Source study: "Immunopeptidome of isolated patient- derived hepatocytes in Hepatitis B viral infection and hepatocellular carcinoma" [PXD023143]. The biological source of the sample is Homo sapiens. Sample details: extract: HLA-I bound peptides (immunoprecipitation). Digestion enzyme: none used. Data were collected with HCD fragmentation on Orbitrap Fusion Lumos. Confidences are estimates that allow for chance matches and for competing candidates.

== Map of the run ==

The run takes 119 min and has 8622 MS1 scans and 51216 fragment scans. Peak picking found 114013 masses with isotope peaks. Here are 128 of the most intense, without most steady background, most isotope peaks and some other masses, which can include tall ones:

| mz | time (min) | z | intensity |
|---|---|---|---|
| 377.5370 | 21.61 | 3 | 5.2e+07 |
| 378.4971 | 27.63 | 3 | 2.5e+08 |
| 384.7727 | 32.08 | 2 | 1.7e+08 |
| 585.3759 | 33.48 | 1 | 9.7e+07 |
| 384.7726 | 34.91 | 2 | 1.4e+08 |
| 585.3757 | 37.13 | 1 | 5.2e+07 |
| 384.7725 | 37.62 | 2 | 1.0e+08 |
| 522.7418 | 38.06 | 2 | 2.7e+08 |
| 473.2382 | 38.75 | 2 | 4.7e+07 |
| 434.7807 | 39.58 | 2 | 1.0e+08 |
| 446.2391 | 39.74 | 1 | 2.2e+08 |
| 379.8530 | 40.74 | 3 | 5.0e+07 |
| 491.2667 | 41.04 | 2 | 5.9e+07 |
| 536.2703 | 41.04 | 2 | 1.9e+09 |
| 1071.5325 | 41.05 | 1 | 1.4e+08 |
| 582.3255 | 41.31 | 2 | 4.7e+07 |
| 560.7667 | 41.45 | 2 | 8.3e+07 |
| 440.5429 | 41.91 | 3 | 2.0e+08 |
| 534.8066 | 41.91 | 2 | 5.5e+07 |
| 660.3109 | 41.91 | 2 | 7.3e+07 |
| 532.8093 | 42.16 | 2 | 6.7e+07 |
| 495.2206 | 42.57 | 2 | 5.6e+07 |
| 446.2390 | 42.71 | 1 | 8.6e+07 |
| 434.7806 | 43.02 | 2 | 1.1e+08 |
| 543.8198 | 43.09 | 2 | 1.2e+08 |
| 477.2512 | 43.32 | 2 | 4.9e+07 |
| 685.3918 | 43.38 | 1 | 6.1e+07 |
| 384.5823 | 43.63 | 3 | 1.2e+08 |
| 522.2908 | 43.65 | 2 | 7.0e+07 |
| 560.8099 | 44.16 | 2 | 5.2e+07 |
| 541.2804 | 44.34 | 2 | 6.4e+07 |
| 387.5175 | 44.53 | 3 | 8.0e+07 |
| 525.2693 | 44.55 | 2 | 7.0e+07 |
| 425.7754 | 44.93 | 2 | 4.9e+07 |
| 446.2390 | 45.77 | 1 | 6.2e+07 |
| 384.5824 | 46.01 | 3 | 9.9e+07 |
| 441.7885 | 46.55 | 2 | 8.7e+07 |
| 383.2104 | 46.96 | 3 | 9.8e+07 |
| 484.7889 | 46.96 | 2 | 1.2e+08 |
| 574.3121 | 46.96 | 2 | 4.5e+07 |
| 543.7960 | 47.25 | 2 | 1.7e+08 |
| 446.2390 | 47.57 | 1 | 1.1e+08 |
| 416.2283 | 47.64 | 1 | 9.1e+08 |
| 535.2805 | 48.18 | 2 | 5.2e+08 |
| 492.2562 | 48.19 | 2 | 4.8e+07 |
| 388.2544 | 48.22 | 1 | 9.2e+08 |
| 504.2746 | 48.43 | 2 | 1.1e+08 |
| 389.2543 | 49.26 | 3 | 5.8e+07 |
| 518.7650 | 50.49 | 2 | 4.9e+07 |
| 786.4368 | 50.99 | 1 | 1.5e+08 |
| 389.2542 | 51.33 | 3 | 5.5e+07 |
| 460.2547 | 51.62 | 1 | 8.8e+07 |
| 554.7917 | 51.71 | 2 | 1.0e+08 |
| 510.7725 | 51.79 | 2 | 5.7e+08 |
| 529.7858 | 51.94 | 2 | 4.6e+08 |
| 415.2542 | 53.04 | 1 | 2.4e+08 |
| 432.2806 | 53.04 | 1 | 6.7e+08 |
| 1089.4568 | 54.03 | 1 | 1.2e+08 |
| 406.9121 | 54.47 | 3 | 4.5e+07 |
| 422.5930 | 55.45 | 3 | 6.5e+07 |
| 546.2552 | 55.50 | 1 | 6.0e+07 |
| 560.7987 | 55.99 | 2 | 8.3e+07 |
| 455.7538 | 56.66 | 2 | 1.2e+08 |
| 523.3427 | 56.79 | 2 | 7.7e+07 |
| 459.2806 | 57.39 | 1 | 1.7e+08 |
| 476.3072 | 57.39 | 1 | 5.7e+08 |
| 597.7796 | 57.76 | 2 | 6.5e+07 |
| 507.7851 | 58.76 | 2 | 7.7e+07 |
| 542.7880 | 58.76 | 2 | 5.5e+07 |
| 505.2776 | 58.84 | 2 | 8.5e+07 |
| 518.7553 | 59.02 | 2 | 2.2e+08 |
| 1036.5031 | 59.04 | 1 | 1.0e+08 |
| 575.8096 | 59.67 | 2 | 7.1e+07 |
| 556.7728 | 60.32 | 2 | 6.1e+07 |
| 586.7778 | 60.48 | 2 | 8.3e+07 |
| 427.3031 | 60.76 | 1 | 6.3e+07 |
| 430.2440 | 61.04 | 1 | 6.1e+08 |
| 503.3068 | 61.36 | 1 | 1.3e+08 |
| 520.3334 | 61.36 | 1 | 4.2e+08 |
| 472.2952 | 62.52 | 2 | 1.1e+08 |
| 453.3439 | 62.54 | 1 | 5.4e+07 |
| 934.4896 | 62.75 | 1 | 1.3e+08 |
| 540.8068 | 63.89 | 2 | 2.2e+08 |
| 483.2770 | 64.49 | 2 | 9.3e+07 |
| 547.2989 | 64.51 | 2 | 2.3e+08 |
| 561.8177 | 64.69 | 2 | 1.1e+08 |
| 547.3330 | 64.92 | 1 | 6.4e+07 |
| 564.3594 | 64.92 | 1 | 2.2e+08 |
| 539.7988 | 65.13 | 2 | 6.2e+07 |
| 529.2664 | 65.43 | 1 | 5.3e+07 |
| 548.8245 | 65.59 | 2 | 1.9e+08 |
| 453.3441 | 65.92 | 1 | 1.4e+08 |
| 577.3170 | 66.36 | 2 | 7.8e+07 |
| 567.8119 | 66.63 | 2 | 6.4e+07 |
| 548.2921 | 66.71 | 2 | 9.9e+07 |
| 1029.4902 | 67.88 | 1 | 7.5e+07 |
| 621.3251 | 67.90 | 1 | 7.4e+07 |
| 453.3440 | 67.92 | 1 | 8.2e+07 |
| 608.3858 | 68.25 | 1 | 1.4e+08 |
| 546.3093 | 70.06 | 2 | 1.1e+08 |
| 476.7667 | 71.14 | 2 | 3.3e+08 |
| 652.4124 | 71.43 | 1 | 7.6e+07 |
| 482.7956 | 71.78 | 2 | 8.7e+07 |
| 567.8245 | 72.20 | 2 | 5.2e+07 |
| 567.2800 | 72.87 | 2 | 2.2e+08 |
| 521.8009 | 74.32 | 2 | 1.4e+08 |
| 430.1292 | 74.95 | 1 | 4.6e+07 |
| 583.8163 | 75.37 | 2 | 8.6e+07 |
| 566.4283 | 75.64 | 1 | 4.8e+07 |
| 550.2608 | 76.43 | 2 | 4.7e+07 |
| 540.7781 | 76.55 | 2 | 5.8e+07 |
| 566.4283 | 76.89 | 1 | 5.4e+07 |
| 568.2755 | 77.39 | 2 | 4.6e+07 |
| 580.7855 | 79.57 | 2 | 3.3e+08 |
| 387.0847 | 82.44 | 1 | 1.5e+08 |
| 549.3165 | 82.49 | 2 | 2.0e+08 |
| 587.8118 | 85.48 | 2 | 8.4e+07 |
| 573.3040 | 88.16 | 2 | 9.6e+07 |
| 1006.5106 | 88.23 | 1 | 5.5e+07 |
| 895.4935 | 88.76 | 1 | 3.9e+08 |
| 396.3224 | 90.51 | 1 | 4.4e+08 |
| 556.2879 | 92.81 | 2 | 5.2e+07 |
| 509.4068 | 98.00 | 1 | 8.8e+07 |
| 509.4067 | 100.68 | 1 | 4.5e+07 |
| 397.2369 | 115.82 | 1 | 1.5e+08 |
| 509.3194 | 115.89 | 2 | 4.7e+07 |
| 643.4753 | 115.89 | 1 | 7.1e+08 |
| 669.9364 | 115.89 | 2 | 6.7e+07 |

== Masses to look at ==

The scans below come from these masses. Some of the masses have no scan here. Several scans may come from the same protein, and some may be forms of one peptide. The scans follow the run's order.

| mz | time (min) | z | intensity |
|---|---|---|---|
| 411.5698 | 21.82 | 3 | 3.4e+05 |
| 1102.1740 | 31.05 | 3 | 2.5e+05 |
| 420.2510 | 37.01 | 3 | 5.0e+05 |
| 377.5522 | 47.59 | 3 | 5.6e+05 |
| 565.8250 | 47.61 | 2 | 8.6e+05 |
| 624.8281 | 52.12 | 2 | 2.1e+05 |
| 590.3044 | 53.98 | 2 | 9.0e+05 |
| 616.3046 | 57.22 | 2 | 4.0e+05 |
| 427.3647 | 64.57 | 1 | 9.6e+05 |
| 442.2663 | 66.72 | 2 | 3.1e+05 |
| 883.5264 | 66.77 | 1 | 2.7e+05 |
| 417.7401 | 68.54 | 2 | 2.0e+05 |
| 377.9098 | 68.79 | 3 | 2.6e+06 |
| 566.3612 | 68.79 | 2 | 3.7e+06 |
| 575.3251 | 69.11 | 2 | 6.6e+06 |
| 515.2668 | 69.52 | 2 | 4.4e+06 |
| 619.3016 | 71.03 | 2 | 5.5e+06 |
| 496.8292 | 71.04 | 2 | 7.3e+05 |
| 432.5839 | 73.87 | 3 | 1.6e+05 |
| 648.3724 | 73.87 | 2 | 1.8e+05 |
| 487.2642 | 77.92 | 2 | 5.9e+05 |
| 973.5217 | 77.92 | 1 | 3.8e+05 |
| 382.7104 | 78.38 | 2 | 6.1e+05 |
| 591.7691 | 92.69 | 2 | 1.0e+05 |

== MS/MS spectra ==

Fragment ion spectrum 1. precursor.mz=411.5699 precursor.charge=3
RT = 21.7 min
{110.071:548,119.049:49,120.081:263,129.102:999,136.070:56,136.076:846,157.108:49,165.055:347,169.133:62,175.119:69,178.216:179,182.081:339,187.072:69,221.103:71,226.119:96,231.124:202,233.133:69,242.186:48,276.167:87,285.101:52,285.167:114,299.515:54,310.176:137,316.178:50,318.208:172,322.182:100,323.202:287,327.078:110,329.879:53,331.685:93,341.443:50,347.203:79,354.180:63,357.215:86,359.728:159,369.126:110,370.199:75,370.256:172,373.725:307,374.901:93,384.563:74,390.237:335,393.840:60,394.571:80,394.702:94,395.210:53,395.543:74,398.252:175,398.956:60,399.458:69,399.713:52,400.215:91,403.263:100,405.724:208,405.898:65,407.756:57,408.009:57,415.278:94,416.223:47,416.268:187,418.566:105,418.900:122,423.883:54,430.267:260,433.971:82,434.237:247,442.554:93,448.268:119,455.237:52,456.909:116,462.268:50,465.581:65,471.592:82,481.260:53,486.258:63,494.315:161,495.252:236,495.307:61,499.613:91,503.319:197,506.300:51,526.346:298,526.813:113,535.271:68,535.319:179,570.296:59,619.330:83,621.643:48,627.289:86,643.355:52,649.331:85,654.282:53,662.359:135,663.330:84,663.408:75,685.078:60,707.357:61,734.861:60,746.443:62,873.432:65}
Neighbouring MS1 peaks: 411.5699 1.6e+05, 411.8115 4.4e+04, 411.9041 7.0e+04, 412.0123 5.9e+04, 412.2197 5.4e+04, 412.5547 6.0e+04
Call: RQIKHM[Oxidation]IKY, probability 0.99
From: Protein RER1 (RER1, O15258)
Peak annotations:
y1: 182.081
y2: 310.176
y4: 570.296
y5: 707.357
y5++: 354.180
b2: 285.167
b3: 398.252
b4: 526.346
b5: 663.408
b6++: 405.724
b7++: 462.268
y4-CH4SO: 506.300
y5-CH4SO: 643.355
y5-CH4SO++: 322.182
b5-H2O++: 323.202
b6-CH4SO: 746.443
a3: 370.256
precursor-CH4SO+++: 390.237
precursor-NH3+++: 405.898
H immonium: 110.071
Y immonium: 136.076

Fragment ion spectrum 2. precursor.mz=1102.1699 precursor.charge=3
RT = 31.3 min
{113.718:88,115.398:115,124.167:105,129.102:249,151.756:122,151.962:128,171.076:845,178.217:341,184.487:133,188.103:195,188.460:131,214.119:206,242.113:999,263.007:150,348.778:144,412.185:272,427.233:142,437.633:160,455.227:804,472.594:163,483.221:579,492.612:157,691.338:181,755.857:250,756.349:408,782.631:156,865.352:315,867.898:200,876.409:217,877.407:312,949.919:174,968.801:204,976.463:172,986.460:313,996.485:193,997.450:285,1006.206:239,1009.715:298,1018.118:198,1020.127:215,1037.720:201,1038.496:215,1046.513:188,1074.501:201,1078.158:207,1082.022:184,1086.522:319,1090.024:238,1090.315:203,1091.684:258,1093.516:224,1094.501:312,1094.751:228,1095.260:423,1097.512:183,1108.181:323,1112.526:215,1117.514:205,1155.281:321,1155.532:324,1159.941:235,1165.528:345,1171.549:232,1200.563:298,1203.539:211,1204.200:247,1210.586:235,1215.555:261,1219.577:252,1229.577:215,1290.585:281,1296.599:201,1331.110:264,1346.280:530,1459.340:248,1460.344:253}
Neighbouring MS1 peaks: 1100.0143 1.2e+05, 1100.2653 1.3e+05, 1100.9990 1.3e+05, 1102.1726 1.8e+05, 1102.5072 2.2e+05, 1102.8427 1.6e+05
Call: unknown

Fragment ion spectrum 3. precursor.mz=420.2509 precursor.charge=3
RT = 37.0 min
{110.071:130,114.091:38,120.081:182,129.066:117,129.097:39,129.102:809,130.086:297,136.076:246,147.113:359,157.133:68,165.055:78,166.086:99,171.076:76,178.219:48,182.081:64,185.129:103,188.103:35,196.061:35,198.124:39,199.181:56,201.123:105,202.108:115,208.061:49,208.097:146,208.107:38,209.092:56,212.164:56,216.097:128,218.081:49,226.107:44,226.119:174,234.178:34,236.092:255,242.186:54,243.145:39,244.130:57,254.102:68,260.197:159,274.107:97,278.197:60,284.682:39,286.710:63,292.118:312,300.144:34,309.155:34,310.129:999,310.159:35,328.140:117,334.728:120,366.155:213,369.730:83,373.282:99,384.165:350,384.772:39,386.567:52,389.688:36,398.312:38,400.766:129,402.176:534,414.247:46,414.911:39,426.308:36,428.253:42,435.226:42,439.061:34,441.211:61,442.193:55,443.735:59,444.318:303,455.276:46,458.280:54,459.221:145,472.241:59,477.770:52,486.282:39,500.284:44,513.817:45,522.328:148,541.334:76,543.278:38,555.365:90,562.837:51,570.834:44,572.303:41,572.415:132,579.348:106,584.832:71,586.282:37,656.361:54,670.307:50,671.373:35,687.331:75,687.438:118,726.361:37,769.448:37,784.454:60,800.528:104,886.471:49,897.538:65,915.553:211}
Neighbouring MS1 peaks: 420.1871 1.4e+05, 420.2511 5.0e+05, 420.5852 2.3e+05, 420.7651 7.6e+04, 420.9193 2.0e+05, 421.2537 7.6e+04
Call: TNKDLDKALLK, probability 0.99
From: Hydroxymethylglutaryl-CoA synthase, mitochondrial (HMGCS2, P54868)
Peak annotations:
y1: 147.113
y2: 260.197
y3: 373.282
y4: 444.318
y5: 572.415
y5++: 286.710
y6: 687.438
y7: 800.528
y7++: 400.766
y8: 915.553
y8++: 458.280
y9++: 522.328
y10++: 579.348
y10+++: 386.567
b2: 216.097
b4: 459.221
b5: 572.303
b6: 687.331
b8: 886.471
b8++: 443.735
y1-H2O: 129.102
y1-NH3: 130.086
y2-H2O: 242.186
y4-H2O: 426.308
y5-NH3++: 278.197
y8-H2O: 897.538
y9-NH3++: 513.817
y10-NH3++: 570.834
b4-H2O: 441.211
b4-NH3: 442.193
b6-NH3: 670.307
b8-NH3++: 435.226
a2: 188.103
precursor-H2O+++: 414.247
int. LDKA: 428.253
int. KDLD: 472.241

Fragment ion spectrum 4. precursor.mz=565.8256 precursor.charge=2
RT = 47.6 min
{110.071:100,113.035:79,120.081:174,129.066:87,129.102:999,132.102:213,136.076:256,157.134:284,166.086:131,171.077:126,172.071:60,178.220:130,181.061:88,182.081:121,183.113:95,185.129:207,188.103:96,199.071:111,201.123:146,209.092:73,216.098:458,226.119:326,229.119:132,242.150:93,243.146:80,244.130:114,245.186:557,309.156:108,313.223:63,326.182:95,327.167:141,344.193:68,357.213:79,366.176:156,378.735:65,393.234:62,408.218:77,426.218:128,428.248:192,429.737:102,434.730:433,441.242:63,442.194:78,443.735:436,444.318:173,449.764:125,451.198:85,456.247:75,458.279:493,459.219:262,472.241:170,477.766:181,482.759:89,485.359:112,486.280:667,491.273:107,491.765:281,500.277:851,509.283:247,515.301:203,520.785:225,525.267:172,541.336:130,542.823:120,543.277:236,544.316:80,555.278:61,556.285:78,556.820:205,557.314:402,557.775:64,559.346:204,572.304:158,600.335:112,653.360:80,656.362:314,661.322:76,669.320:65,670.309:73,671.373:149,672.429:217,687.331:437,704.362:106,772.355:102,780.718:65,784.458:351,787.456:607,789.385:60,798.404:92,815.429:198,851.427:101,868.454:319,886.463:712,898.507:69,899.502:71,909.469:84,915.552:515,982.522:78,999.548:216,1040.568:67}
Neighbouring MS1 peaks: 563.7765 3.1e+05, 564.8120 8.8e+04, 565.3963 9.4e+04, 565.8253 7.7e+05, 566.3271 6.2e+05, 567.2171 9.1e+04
Against scan 3, the neutral mass is about 128.09 Da lighter. Shared peaks include that scan's b2, b4, b5, b6, b8 and b8++. Shifted by that mass: that scan's y2 to 132.102 (y1 here), y3 to 245.186 (y2 here), y5 to 444.318 (y4 here), y6 to 559.346 (y5 here), y7 to 672.429 (y6 here).
Call: TNKDLDKALL, probability 0.99
From: Hydroxymethylglutaryl-CoA synthase, mitochondrial (HMGCS2, P54868)
Peak annotations:
y1: 132.102
y2: 245.186
y4: 444.318
y5: 559.346
y6: 672.429
y7: 787.456
y8: 915.552
y8++: 458.279
y9++: 515.301
b2: 216.098
b3: 344.193
b4: 459.219
b5: 572.304
b6: 687.331
b7: 815.429
b7++: 408.218
b8: 886.463
b8++: 443.735
b9: 999.548
b9++: 500.277
y5-H2O: 541.336
y8-NH3++: 449.764
b2-NH3: 199.071
b3-H2O: 326.182
b3-NH3: 327.167
b4-NH3: 442.194
b5-NH3: 555.278
b6-H2O: 669.320
b6-NH3: 670.309
b7-NH3: 798.404
b8-H2O: 868.454
b8-H2O++: 434.730
b9-NH3: 982.522
b9-H2O++: 491.273
b9-NH3++: 491.765
a2: 188.103
precursor-H2O++: 556.820
precursor-NH3++: 557.314
int. AL-CO: 157.134
int. AL: 185.129
int. DL-CO: 201.123
int. DL: 229.119
int. NK: 243.146
int. KD: 244.130
int. KAL: 313.223
int. KDL: 357.213
int. LDKA: 428.248
int. KDLD: 472.241

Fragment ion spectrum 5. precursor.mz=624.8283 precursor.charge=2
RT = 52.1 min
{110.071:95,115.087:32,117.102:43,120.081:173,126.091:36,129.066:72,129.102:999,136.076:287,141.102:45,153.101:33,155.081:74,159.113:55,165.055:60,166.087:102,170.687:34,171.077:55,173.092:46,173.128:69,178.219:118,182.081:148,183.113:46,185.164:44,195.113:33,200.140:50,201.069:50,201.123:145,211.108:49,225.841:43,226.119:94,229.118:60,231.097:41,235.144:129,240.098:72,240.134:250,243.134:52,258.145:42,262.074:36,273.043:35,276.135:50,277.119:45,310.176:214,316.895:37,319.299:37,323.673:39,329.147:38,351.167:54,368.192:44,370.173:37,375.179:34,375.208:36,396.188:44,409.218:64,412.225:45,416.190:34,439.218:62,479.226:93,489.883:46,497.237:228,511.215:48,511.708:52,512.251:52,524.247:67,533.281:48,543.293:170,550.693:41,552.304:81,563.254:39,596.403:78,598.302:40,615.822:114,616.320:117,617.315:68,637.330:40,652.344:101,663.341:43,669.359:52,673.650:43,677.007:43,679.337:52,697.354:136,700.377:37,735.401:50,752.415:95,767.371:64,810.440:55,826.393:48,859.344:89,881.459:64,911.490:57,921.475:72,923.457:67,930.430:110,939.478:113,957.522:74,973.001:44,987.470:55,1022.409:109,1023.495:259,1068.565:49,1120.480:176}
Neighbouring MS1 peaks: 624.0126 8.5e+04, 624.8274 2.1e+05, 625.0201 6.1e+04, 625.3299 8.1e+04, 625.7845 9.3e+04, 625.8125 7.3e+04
Call: [Gln->pyro-Glu]-QQKESILEKY, probability 0.99
From: Pre-mRNA-splicing factor SLU7 (SLU7, O95391)
Peak annotations:
y1: 182.081
y2: 310.176
y3: 439.218
y4: 552.304
y6: 752.415
y7: 881.459
b2: 240.098
b3: 368.192
b4: 497.237
b6: 697.354
b7: 810.440
b8: 939.478
y6-NH3: 735.401
b3-NH3: 351.167
b4-H2O: 479.226
b6-H2O: 679.337
b8-H2O: 921.475
a6: 669.359
precursor-H2O++: 615.822
precursor-NH3++: 616.320
Y immonium: 136.076

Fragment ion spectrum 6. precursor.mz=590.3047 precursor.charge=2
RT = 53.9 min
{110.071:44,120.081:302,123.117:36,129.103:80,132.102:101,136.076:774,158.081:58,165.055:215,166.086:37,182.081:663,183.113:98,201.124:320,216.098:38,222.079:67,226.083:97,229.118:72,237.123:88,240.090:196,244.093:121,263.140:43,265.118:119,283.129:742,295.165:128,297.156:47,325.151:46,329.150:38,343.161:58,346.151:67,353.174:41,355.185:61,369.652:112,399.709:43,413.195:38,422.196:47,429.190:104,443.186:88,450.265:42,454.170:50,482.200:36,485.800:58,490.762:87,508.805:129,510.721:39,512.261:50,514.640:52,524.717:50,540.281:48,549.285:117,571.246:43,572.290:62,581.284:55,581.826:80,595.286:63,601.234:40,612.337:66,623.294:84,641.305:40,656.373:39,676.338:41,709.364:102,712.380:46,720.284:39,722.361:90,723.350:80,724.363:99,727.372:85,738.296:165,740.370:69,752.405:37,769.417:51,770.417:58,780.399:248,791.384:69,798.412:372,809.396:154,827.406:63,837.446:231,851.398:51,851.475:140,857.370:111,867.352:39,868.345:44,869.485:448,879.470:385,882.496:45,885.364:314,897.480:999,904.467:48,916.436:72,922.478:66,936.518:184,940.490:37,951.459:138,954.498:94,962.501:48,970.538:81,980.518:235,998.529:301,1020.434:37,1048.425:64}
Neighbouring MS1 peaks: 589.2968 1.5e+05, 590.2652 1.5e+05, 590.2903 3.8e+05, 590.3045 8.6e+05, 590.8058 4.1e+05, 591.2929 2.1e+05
Call: ENVIRDAVTY, probability 0.99
From: Histone H4 (H4C1, P62805)
Peak annotations:
y1: 182.081
y2: 283.129
y6: 724.363
y7: 837.446
y8: 936.518
b2: 244.093
b3: 343.161
b6: 727.372
b7: 798.412
b7++: 399.709
b8: 897.480
b9: 998.529
y2-H2O: 265.118
b2-H2O: 226.083
b3-H2O: 325.151
b6-H2O: 709.364
b6-H2O++: 355.185
b7-H2O: 780.399
b8-H2O: 879.470
b9-H2O: 980.518
b9-H2O++: 490.762
a2: 216.098
a7: 770.417
a8: 869.485
a9: 970.538
int. VT-H2O: 183.113
int. VT: 201.124
Y immonium: 136.076

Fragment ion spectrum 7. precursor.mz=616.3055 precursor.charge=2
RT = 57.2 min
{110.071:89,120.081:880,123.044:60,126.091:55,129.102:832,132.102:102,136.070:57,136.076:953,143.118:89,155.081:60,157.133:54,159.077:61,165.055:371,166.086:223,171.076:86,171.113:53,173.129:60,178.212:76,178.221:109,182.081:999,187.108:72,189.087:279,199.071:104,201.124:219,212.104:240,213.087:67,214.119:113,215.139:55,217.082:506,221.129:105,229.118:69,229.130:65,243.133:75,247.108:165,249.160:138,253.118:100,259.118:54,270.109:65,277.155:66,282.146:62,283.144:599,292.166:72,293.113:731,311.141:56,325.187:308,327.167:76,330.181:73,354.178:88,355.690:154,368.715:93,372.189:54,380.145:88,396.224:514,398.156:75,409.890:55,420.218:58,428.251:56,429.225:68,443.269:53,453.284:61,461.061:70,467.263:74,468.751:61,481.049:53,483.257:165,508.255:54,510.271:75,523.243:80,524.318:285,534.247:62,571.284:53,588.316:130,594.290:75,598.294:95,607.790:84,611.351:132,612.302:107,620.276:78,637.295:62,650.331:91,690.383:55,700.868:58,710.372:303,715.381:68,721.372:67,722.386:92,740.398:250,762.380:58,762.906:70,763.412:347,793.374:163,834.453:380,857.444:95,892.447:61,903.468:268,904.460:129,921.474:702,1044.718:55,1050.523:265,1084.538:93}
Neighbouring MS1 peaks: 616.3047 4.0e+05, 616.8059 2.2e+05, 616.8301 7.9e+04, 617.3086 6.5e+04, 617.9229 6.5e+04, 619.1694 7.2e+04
Call: FYKPNLASEY, probability 0.99
From: Hydroxymethylglutaryl-CoA synthase, mitochondrial (HMGCS2, P54868)
Peak annotations:
y1: 182.081
y3: 398.156
y7: 793.374
y9: 1084.538
b2: 311.141
b5: 650.331
b6: 763.412
b7: 834.453
b8: 921.474
b9: 1050.523
y2-H2O: 293.113
y3-H2O: 380.145
b8-H2O: 903.468
b8-NH3: 904.460
a2: 283.144
precursor-NH3++: 607.790
int. AS: 159.077
int. SE-CO: 189.087
int. SE-H2O: 199.071
int. PN: 212.104
int. SE: 217.082
int. YK: 292.166
int. PNL: 325.187
int. PNLA: 396.224
int. KPNL: 453.284
int. PNLAS: 483.257
int. PNLASE: 612.302
F immonium: 120.081
Y immonium: 136.076

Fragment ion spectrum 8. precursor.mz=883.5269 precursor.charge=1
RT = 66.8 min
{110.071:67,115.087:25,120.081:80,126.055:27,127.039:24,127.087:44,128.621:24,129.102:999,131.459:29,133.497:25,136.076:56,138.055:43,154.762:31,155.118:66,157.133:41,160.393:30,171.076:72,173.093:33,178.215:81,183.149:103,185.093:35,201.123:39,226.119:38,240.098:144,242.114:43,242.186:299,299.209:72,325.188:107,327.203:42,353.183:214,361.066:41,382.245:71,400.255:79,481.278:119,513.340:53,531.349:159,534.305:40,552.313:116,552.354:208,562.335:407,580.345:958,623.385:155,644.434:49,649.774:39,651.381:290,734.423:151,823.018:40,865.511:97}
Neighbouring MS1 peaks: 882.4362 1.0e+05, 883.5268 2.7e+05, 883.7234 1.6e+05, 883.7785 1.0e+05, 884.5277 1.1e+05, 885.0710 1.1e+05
Call: [Gln->pyro-Glu]-QQIKVATL, probability 0.99
From: Vigilin (HDLBP, Q00341)
Peak annotations:
y5: 531.349
y6: 644.434
b2: 240.098
b3: 353.183
b4: 481.278
b5: 580.345
b6: 651.381
y5-H2O: 513.340
b5-H2O: 562.335
b7-H2O: 734.423
a3: 325.188
a5: 552.354
a6: 623.385
precursor-H2O: 865.511
int. AT: 173.093
int. IK: 242.186
int. KVA: 299.209
int. KVAT: 400.255

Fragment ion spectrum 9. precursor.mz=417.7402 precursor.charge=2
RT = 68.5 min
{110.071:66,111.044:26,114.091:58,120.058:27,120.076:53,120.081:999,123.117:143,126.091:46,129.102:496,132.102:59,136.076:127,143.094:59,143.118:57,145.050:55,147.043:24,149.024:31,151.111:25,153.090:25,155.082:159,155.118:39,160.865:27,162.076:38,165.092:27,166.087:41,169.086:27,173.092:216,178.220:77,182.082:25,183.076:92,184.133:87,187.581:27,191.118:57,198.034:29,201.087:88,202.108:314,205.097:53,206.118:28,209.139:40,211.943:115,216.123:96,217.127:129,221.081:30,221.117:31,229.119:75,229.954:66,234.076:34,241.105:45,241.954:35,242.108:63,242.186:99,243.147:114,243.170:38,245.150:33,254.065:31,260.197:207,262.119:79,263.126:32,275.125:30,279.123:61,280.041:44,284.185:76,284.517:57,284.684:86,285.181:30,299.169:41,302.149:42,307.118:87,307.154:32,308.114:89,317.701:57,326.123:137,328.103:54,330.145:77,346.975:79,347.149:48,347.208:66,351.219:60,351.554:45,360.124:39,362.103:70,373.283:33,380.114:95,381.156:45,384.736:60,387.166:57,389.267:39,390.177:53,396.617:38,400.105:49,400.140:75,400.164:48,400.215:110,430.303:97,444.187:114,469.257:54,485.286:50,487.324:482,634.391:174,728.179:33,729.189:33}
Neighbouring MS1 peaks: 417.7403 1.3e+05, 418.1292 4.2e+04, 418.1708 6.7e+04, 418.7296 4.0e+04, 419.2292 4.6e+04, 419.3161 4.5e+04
Call: EAFGGLKL, probability 0.99
From: Hydroxymethylglutaryl-CoA synthase, mitochondrial (HMGCS2, P54868)
Peak annotations:
y1: 132.102
y2: 260.197
y3: 373.283
y4: 430.303
y5: 487.324
y6: 634.391
y6++: 317.701
b2: 201.087
y1-H2O: 114.091
y2-H2O: 242.186
y2-NH3: 243.170
b2-H2O: 183.076
b3-H2O: 330.145
b4-H2O: 387.166
b5-H2O: 444.187
a2: 173.092
int. FGG: 262.119
F immonium: 120.081

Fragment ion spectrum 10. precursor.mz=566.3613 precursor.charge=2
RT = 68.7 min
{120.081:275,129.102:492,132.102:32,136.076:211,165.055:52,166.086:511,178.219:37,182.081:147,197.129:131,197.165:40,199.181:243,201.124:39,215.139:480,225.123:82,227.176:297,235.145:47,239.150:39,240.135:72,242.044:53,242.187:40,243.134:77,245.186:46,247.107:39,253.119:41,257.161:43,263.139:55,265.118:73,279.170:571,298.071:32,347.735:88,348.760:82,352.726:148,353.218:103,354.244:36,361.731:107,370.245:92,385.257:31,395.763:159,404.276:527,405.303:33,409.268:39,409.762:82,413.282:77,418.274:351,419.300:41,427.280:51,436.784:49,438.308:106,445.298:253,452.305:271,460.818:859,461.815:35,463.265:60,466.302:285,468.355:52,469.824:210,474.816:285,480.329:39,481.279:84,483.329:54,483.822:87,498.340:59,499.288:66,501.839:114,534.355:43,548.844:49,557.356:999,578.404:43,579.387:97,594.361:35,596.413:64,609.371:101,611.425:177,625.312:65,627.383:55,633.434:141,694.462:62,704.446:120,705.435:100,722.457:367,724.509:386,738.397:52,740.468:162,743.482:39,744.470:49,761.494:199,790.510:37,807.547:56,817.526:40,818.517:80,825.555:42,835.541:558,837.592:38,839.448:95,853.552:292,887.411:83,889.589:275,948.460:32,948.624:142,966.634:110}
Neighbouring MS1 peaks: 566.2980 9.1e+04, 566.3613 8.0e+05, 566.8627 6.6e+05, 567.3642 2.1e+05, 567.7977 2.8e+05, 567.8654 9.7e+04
Call: ELKQKILLF, probability 0.99
From: Golgin subfamily A member 4 (GOLGA4, Q13439)
Peak annotations:
y1: 166.086
y2: 279.170
y5: 633.434
y6: 761.494
y7: 889.589
y7++: 445.298
y8++: 501.839
b2: 243.134
b4: 499.288
b5: 627.383
b6: 740.468
b7: 853.552
b7++: 427.280
b8: 966.634
b8++: 483.822
y6-NH3: 744.470
y7-NH3++: 436.784
b2-H2O: 225.123
b3-H2O: 353.218
b4-H2O: 481.279
b5-H2O: 609.371
b6-H2O: 722.457
b6-H2O++: 361.731
b7-H2O: 835.541
b7-H2O++: 418.274
b8-H2O: 948.624
b8-H2O++: 474.816
a2: 215.139
a7: 825.555
precursor-H2O++: 557.356
int. IL-CO: 199.181
int. IL: 227.176
int. LK: 242.187
int. KQ: 257.161
int. LKQ: 370.245
int. KQK: 385.257
int. KILL: 468.355
int. QKIL: 483.329
int. LKQK: 498.340
F immonium: 120.081

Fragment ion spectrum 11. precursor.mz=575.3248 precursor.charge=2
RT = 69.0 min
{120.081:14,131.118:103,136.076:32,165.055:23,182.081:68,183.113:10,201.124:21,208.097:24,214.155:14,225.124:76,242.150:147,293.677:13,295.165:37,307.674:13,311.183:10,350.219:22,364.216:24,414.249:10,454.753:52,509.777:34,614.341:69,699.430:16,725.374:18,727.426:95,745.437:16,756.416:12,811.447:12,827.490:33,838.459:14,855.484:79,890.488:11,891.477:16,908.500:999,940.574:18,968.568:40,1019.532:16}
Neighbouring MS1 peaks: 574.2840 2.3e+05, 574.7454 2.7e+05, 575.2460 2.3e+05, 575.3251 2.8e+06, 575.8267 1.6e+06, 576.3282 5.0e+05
Call: IQPGRGFVLY, probability 0.99
From: DNA-directed RNA polymerase II subunit RPB7 (POLR2G, P62487)
Peak annotations:
y1: 182.081
y2: 295.165
y7: 811.447
y8: 908.500
y8++: 454.753
b2: 242.150
b7: 756.416
b8: 855.484
b9: 968.568
y8-NH3: 891.477
y9-NH3: 1019.532
b2-NH3: 225.124
b8-NH3: 838.459
a2: 214.155
a8: 827.490
a9: 940.574
int. PGR: 311.183
int. PGRGFV: 614.341
F immonium: 120.081
Y immonium: 136.076

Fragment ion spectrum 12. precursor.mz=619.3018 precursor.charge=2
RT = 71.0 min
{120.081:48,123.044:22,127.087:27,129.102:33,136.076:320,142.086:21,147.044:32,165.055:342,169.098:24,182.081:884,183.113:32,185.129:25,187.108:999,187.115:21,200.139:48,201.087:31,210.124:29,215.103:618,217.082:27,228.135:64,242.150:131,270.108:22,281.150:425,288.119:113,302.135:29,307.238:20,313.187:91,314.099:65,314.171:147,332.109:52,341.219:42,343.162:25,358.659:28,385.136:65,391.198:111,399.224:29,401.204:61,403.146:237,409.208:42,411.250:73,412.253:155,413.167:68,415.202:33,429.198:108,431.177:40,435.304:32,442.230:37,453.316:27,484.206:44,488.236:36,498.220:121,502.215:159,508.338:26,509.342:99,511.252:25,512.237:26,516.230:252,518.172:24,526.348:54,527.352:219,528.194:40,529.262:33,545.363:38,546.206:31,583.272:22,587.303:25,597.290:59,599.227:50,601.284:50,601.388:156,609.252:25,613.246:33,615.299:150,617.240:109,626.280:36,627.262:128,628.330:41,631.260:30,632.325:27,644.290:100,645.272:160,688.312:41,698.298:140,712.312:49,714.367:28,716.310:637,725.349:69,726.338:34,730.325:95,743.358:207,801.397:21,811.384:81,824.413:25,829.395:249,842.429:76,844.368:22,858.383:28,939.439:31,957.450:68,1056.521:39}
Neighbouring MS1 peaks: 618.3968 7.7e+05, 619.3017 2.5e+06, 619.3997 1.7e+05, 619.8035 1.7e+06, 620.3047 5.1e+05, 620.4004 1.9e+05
Call: DVVDSEALQVY, probability 0.99
From: Vigilin (HDLBP, Q00341)
Peak annotations:
y1: 182.081
y2: 281.150
y3: 409.208
b2: 215.103
b3: 314.171
b4: 429.198
b5: 516.230
b6: 645.272
b7: 716.310
b8: 829.395
b9: 957.450
b10: 1056.521
y3-H2O: 391.198
b5-H2O: 498.220
b6-H2O: 627.262
b7-H2O: 698.298
b8-H2O: 811.384
b9-H2O: 939.439
a2: 187.108
a4: 401.204
a5: 488.236
a7: 688.312
a8: 801.397
int. AL: 185.129
int. QV-CO: 200.139
int. EA: 201.087
int. SE: 217.082
int. QV: 228.135
int. LQ: 242.150
int. SEA-H2O: 270.108
int. SEA: 288.119
int. VDS: 302.135
int. ALQ: 313.187
int. DSE-H2O: 314.099
int. DSE: 332.109
int. LQV: 341.219
int. DSEA: 403.146
int. ALQV: 412.253
int. VDSE: 431.177
int. EALQ: 442.230
Y immonium: 136.076

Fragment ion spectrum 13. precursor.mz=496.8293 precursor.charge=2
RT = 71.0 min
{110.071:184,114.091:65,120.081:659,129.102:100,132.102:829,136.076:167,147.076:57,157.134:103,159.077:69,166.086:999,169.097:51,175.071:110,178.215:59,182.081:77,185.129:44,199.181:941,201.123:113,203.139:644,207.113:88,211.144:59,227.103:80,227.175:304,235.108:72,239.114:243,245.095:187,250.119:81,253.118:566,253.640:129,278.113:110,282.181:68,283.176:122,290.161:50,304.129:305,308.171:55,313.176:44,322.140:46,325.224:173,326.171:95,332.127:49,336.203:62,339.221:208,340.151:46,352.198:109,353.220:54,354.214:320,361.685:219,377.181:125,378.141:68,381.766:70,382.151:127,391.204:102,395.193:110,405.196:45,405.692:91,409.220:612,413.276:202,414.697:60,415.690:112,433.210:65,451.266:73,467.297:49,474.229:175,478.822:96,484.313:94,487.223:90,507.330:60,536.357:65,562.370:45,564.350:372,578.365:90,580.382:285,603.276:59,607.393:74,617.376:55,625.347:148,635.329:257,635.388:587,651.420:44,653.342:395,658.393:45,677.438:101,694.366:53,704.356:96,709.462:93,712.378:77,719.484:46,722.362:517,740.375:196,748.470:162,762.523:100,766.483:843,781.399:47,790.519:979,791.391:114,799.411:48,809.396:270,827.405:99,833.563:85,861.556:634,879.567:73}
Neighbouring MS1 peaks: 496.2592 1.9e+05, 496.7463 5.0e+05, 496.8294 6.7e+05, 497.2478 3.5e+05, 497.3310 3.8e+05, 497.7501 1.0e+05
Call: LIGPKAPLAL, probability 0.99
From: Hydroxymethylglutaryl-CoA synthase, mitochondrial (HMGCS2, P54868)
Peak annotations:
y1: 132.102
y2: 203.139
y4: 413.276
y5: 484.313
y7: 709.462
y8: 766.483
y9: 879.567
b2: 227.175
b6: 580.382
b7: 677.438
b7++: 339.221
b8: 790.519
b9: 861.556
y1-H2O: 114.091
y2-H2O: 185.129
b6-H2O: 562.370
b6-NH3++: 282.181
a2: 199.181
a8: 762.523
a9: 833.563
int. GPK: 283.176
int. APLA: 353.220
int. GPKA: 354.214
int. PKAPL: 507.330
int. PKAPLA: 578.365
Probably mixed in: HTIGPFSSF/2 at m/z 496.75, with y1 166.086, b2 239.114, y2 253.118, y3 340.151, b3 352.198, b4 409.220, b6 653.342, b7 740.375, b8 827.405

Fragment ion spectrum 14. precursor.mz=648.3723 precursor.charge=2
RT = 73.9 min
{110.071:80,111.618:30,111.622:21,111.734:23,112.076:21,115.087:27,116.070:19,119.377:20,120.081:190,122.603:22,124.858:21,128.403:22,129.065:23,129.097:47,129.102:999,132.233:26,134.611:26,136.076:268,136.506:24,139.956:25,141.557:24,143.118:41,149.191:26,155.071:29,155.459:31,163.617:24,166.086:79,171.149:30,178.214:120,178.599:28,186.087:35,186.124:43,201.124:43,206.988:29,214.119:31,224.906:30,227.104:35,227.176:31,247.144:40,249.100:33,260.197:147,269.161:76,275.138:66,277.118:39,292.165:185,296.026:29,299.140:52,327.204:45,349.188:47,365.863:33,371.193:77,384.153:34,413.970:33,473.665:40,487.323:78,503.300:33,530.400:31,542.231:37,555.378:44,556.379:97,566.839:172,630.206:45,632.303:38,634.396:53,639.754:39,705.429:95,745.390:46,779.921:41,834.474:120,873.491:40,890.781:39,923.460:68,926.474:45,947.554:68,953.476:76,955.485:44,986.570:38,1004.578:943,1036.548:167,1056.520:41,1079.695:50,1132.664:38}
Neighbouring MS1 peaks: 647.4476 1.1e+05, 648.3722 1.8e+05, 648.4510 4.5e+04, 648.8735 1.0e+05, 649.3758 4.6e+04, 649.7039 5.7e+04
Compared with scan 9, the neutral mass is about 461.26 Da heavier. Recurring here: that scan's y2, y5 and y6.
Call: YKGLEAFGGLKL, probability 0.99
From: Hydroxymethylglutaryl-CoA synthase, mitochondrial (HMGCS2, P54868)
Peak annotations:
y2: 260.197
y5: 487.323
y6: 634.396
y7: 705.429
y8: 834.474
y9: 947.554
y10: 1004.578
y11: 1132.664
y11++: 566.839
b2: 292.165
b3: 349.188
b9: 923.460
b10: 1036.548
y10-H2O: 986.570
b2-NH3: 275.138
int. KG: 186.124
int. GLEA: 371.193
F immonium: 120.081
Y immonium: 136.076

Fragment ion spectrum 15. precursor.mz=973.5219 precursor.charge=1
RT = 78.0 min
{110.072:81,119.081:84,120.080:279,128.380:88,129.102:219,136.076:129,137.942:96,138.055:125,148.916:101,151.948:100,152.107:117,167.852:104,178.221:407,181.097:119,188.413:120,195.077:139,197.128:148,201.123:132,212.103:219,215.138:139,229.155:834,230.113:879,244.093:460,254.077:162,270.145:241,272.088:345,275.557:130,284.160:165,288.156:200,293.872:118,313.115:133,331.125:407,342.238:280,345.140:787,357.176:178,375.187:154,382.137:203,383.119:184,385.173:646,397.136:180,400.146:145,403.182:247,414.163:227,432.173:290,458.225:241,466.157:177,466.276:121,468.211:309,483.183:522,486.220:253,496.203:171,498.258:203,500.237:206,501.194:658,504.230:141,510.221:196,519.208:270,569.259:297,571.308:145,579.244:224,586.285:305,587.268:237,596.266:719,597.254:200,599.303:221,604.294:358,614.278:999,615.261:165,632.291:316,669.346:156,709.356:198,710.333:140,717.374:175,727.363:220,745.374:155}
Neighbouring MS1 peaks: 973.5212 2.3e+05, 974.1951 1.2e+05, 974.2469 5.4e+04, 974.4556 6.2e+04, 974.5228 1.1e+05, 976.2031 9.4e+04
Call: TQDSSILPL, probability 0.99
From: Ornithine decarboxylase antizyme 2 (OAZ2, O95190)
Peak annotations:
y2: 229.155
y3: 342.238
b2: 230.113
b3: 345.140
b4: 432.173
b5: 519.208
b6: 632.291
b7: 745.374
b4-H2O: 414.163
b5-H2O: 501.194
b6-H2O: 614.278
b6-NH3: 615.261
b7-H2O: 727.363
a6: 604.294
a7: 717.374
int. SSI-H2O: 270.145
int. SSI: 288.156
int. QDS-H2O: 313.115
int. QDS: 331.125
int. DSSI: 403.182

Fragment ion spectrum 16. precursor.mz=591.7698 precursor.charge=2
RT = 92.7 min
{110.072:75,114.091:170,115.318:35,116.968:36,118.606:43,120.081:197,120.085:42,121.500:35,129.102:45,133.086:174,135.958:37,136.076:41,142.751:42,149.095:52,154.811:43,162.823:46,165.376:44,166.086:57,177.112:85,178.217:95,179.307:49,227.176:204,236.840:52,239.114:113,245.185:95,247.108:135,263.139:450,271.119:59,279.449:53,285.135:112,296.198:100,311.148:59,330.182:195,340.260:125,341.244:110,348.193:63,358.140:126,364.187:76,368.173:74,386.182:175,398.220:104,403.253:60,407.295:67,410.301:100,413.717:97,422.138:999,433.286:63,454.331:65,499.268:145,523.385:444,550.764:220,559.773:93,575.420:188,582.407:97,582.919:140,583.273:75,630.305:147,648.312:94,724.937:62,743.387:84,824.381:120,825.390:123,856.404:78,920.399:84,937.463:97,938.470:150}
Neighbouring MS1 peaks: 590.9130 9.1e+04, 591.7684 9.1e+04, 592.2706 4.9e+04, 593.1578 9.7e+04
Call: [Gln->pyro-Glu]-QYM[Oxidation]IFHTPF, probability 0.99
From: Hydroxymethylglutaryl-CoA synthase, mitochondrial (HMGCS2, P54868)
Peak annotations:
y1: 166.086
y2: 263.139
y3: 364.187
y5: 648.312
b3: 422.138
b7: 920.399
y5-H2O: 630.305
y6-H2O: 743.387
b3-CH4SO: 358.140
b7-CH4SO: 856.404
a2: 247.108
precursor-CH4SO++: 559.773
int. FHT-H2O: 368.173
int. FHT: 386.182
int. IFH: 398.220
int. IFHT: 499.268
H immonium: 110.072
F immonium: 120.081
Y immonium: 136.076

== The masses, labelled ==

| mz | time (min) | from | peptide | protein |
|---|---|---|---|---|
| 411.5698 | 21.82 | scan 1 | RQIKHM[Oxidation]IKY | RER1 |
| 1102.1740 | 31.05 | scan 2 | unknown | - |
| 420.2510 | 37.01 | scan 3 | TNKDLDKALLK | HMGCS2 |
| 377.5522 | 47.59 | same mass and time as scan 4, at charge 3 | TNKDLDKALL | HMGCS2 |
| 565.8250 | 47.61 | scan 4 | TNKDLDKALL | HMGCS2 |
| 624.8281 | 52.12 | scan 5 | [Gln->pyro-Glu]-QQKESILEKY | SLU7 |
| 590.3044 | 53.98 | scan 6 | ENVIRDAVTY | H4C1 |
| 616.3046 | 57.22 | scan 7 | FYKPNLASEY | HMGCS2 |
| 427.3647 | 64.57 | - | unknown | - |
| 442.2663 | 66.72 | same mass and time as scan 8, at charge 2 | [Gln->pyro-Glu]-QQIKVATL | HDLBP |
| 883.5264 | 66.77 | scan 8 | [Gln->pyro-Glu]-QQIKVATL | HDLBP |
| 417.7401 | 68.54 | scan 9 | EAFGGLKL | HMGCS2 |
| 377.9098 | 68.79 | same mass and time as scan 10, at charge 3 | ELKQKILLF | GOLGA4 |
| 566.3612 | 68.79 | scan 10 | ELKQKILLF | GOLGA4 |
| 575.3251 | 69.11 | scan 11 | IQPGRGFVLY | POLR2G |
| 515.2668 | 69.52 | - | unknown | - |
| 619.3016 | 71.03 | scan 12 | DVVDSEALQVY | HDLBP |
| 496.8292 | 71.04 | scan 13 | LIGPKAPLAL | HMGCS2 |
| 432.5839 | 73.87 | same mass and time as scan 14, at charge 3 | YKGLEAFGGLKL | HMGCS2 |
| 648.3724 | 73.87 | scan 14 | YKGLEAFGGLKL | HMGCS2 |
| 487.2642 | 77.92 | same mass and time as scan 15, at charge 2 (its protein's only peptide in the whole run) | TQDSSILPL | OAZ2 (rests on one peptide) |
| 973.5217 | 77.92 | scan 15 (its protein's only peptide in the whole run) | TQDSSILPL | OAZ2 (rests on one peptide) |
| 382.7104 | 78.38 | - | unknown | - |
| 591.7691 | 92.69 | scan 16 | [Gln->pyro-Glu]-QYM[Oxidation]IFHTPF | HMGCS2 |

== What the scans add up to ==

- Scans 3, 4, 7, 9, 13, 14 and 16: 7 peptides of Hydroxymethylglutaryl-CoA synthase, mitochondrial (HMGCS2, P54868). These scans cover residues 217-226, 241-250, 296-304, 332-343 and 348-358 of its 508 residues.
- Scans 8 and 12: 2 peptides of Vigilin (HDLBP, Q00341). These scans cover residues 22-29 and 1200-1210 of its 1268 residues.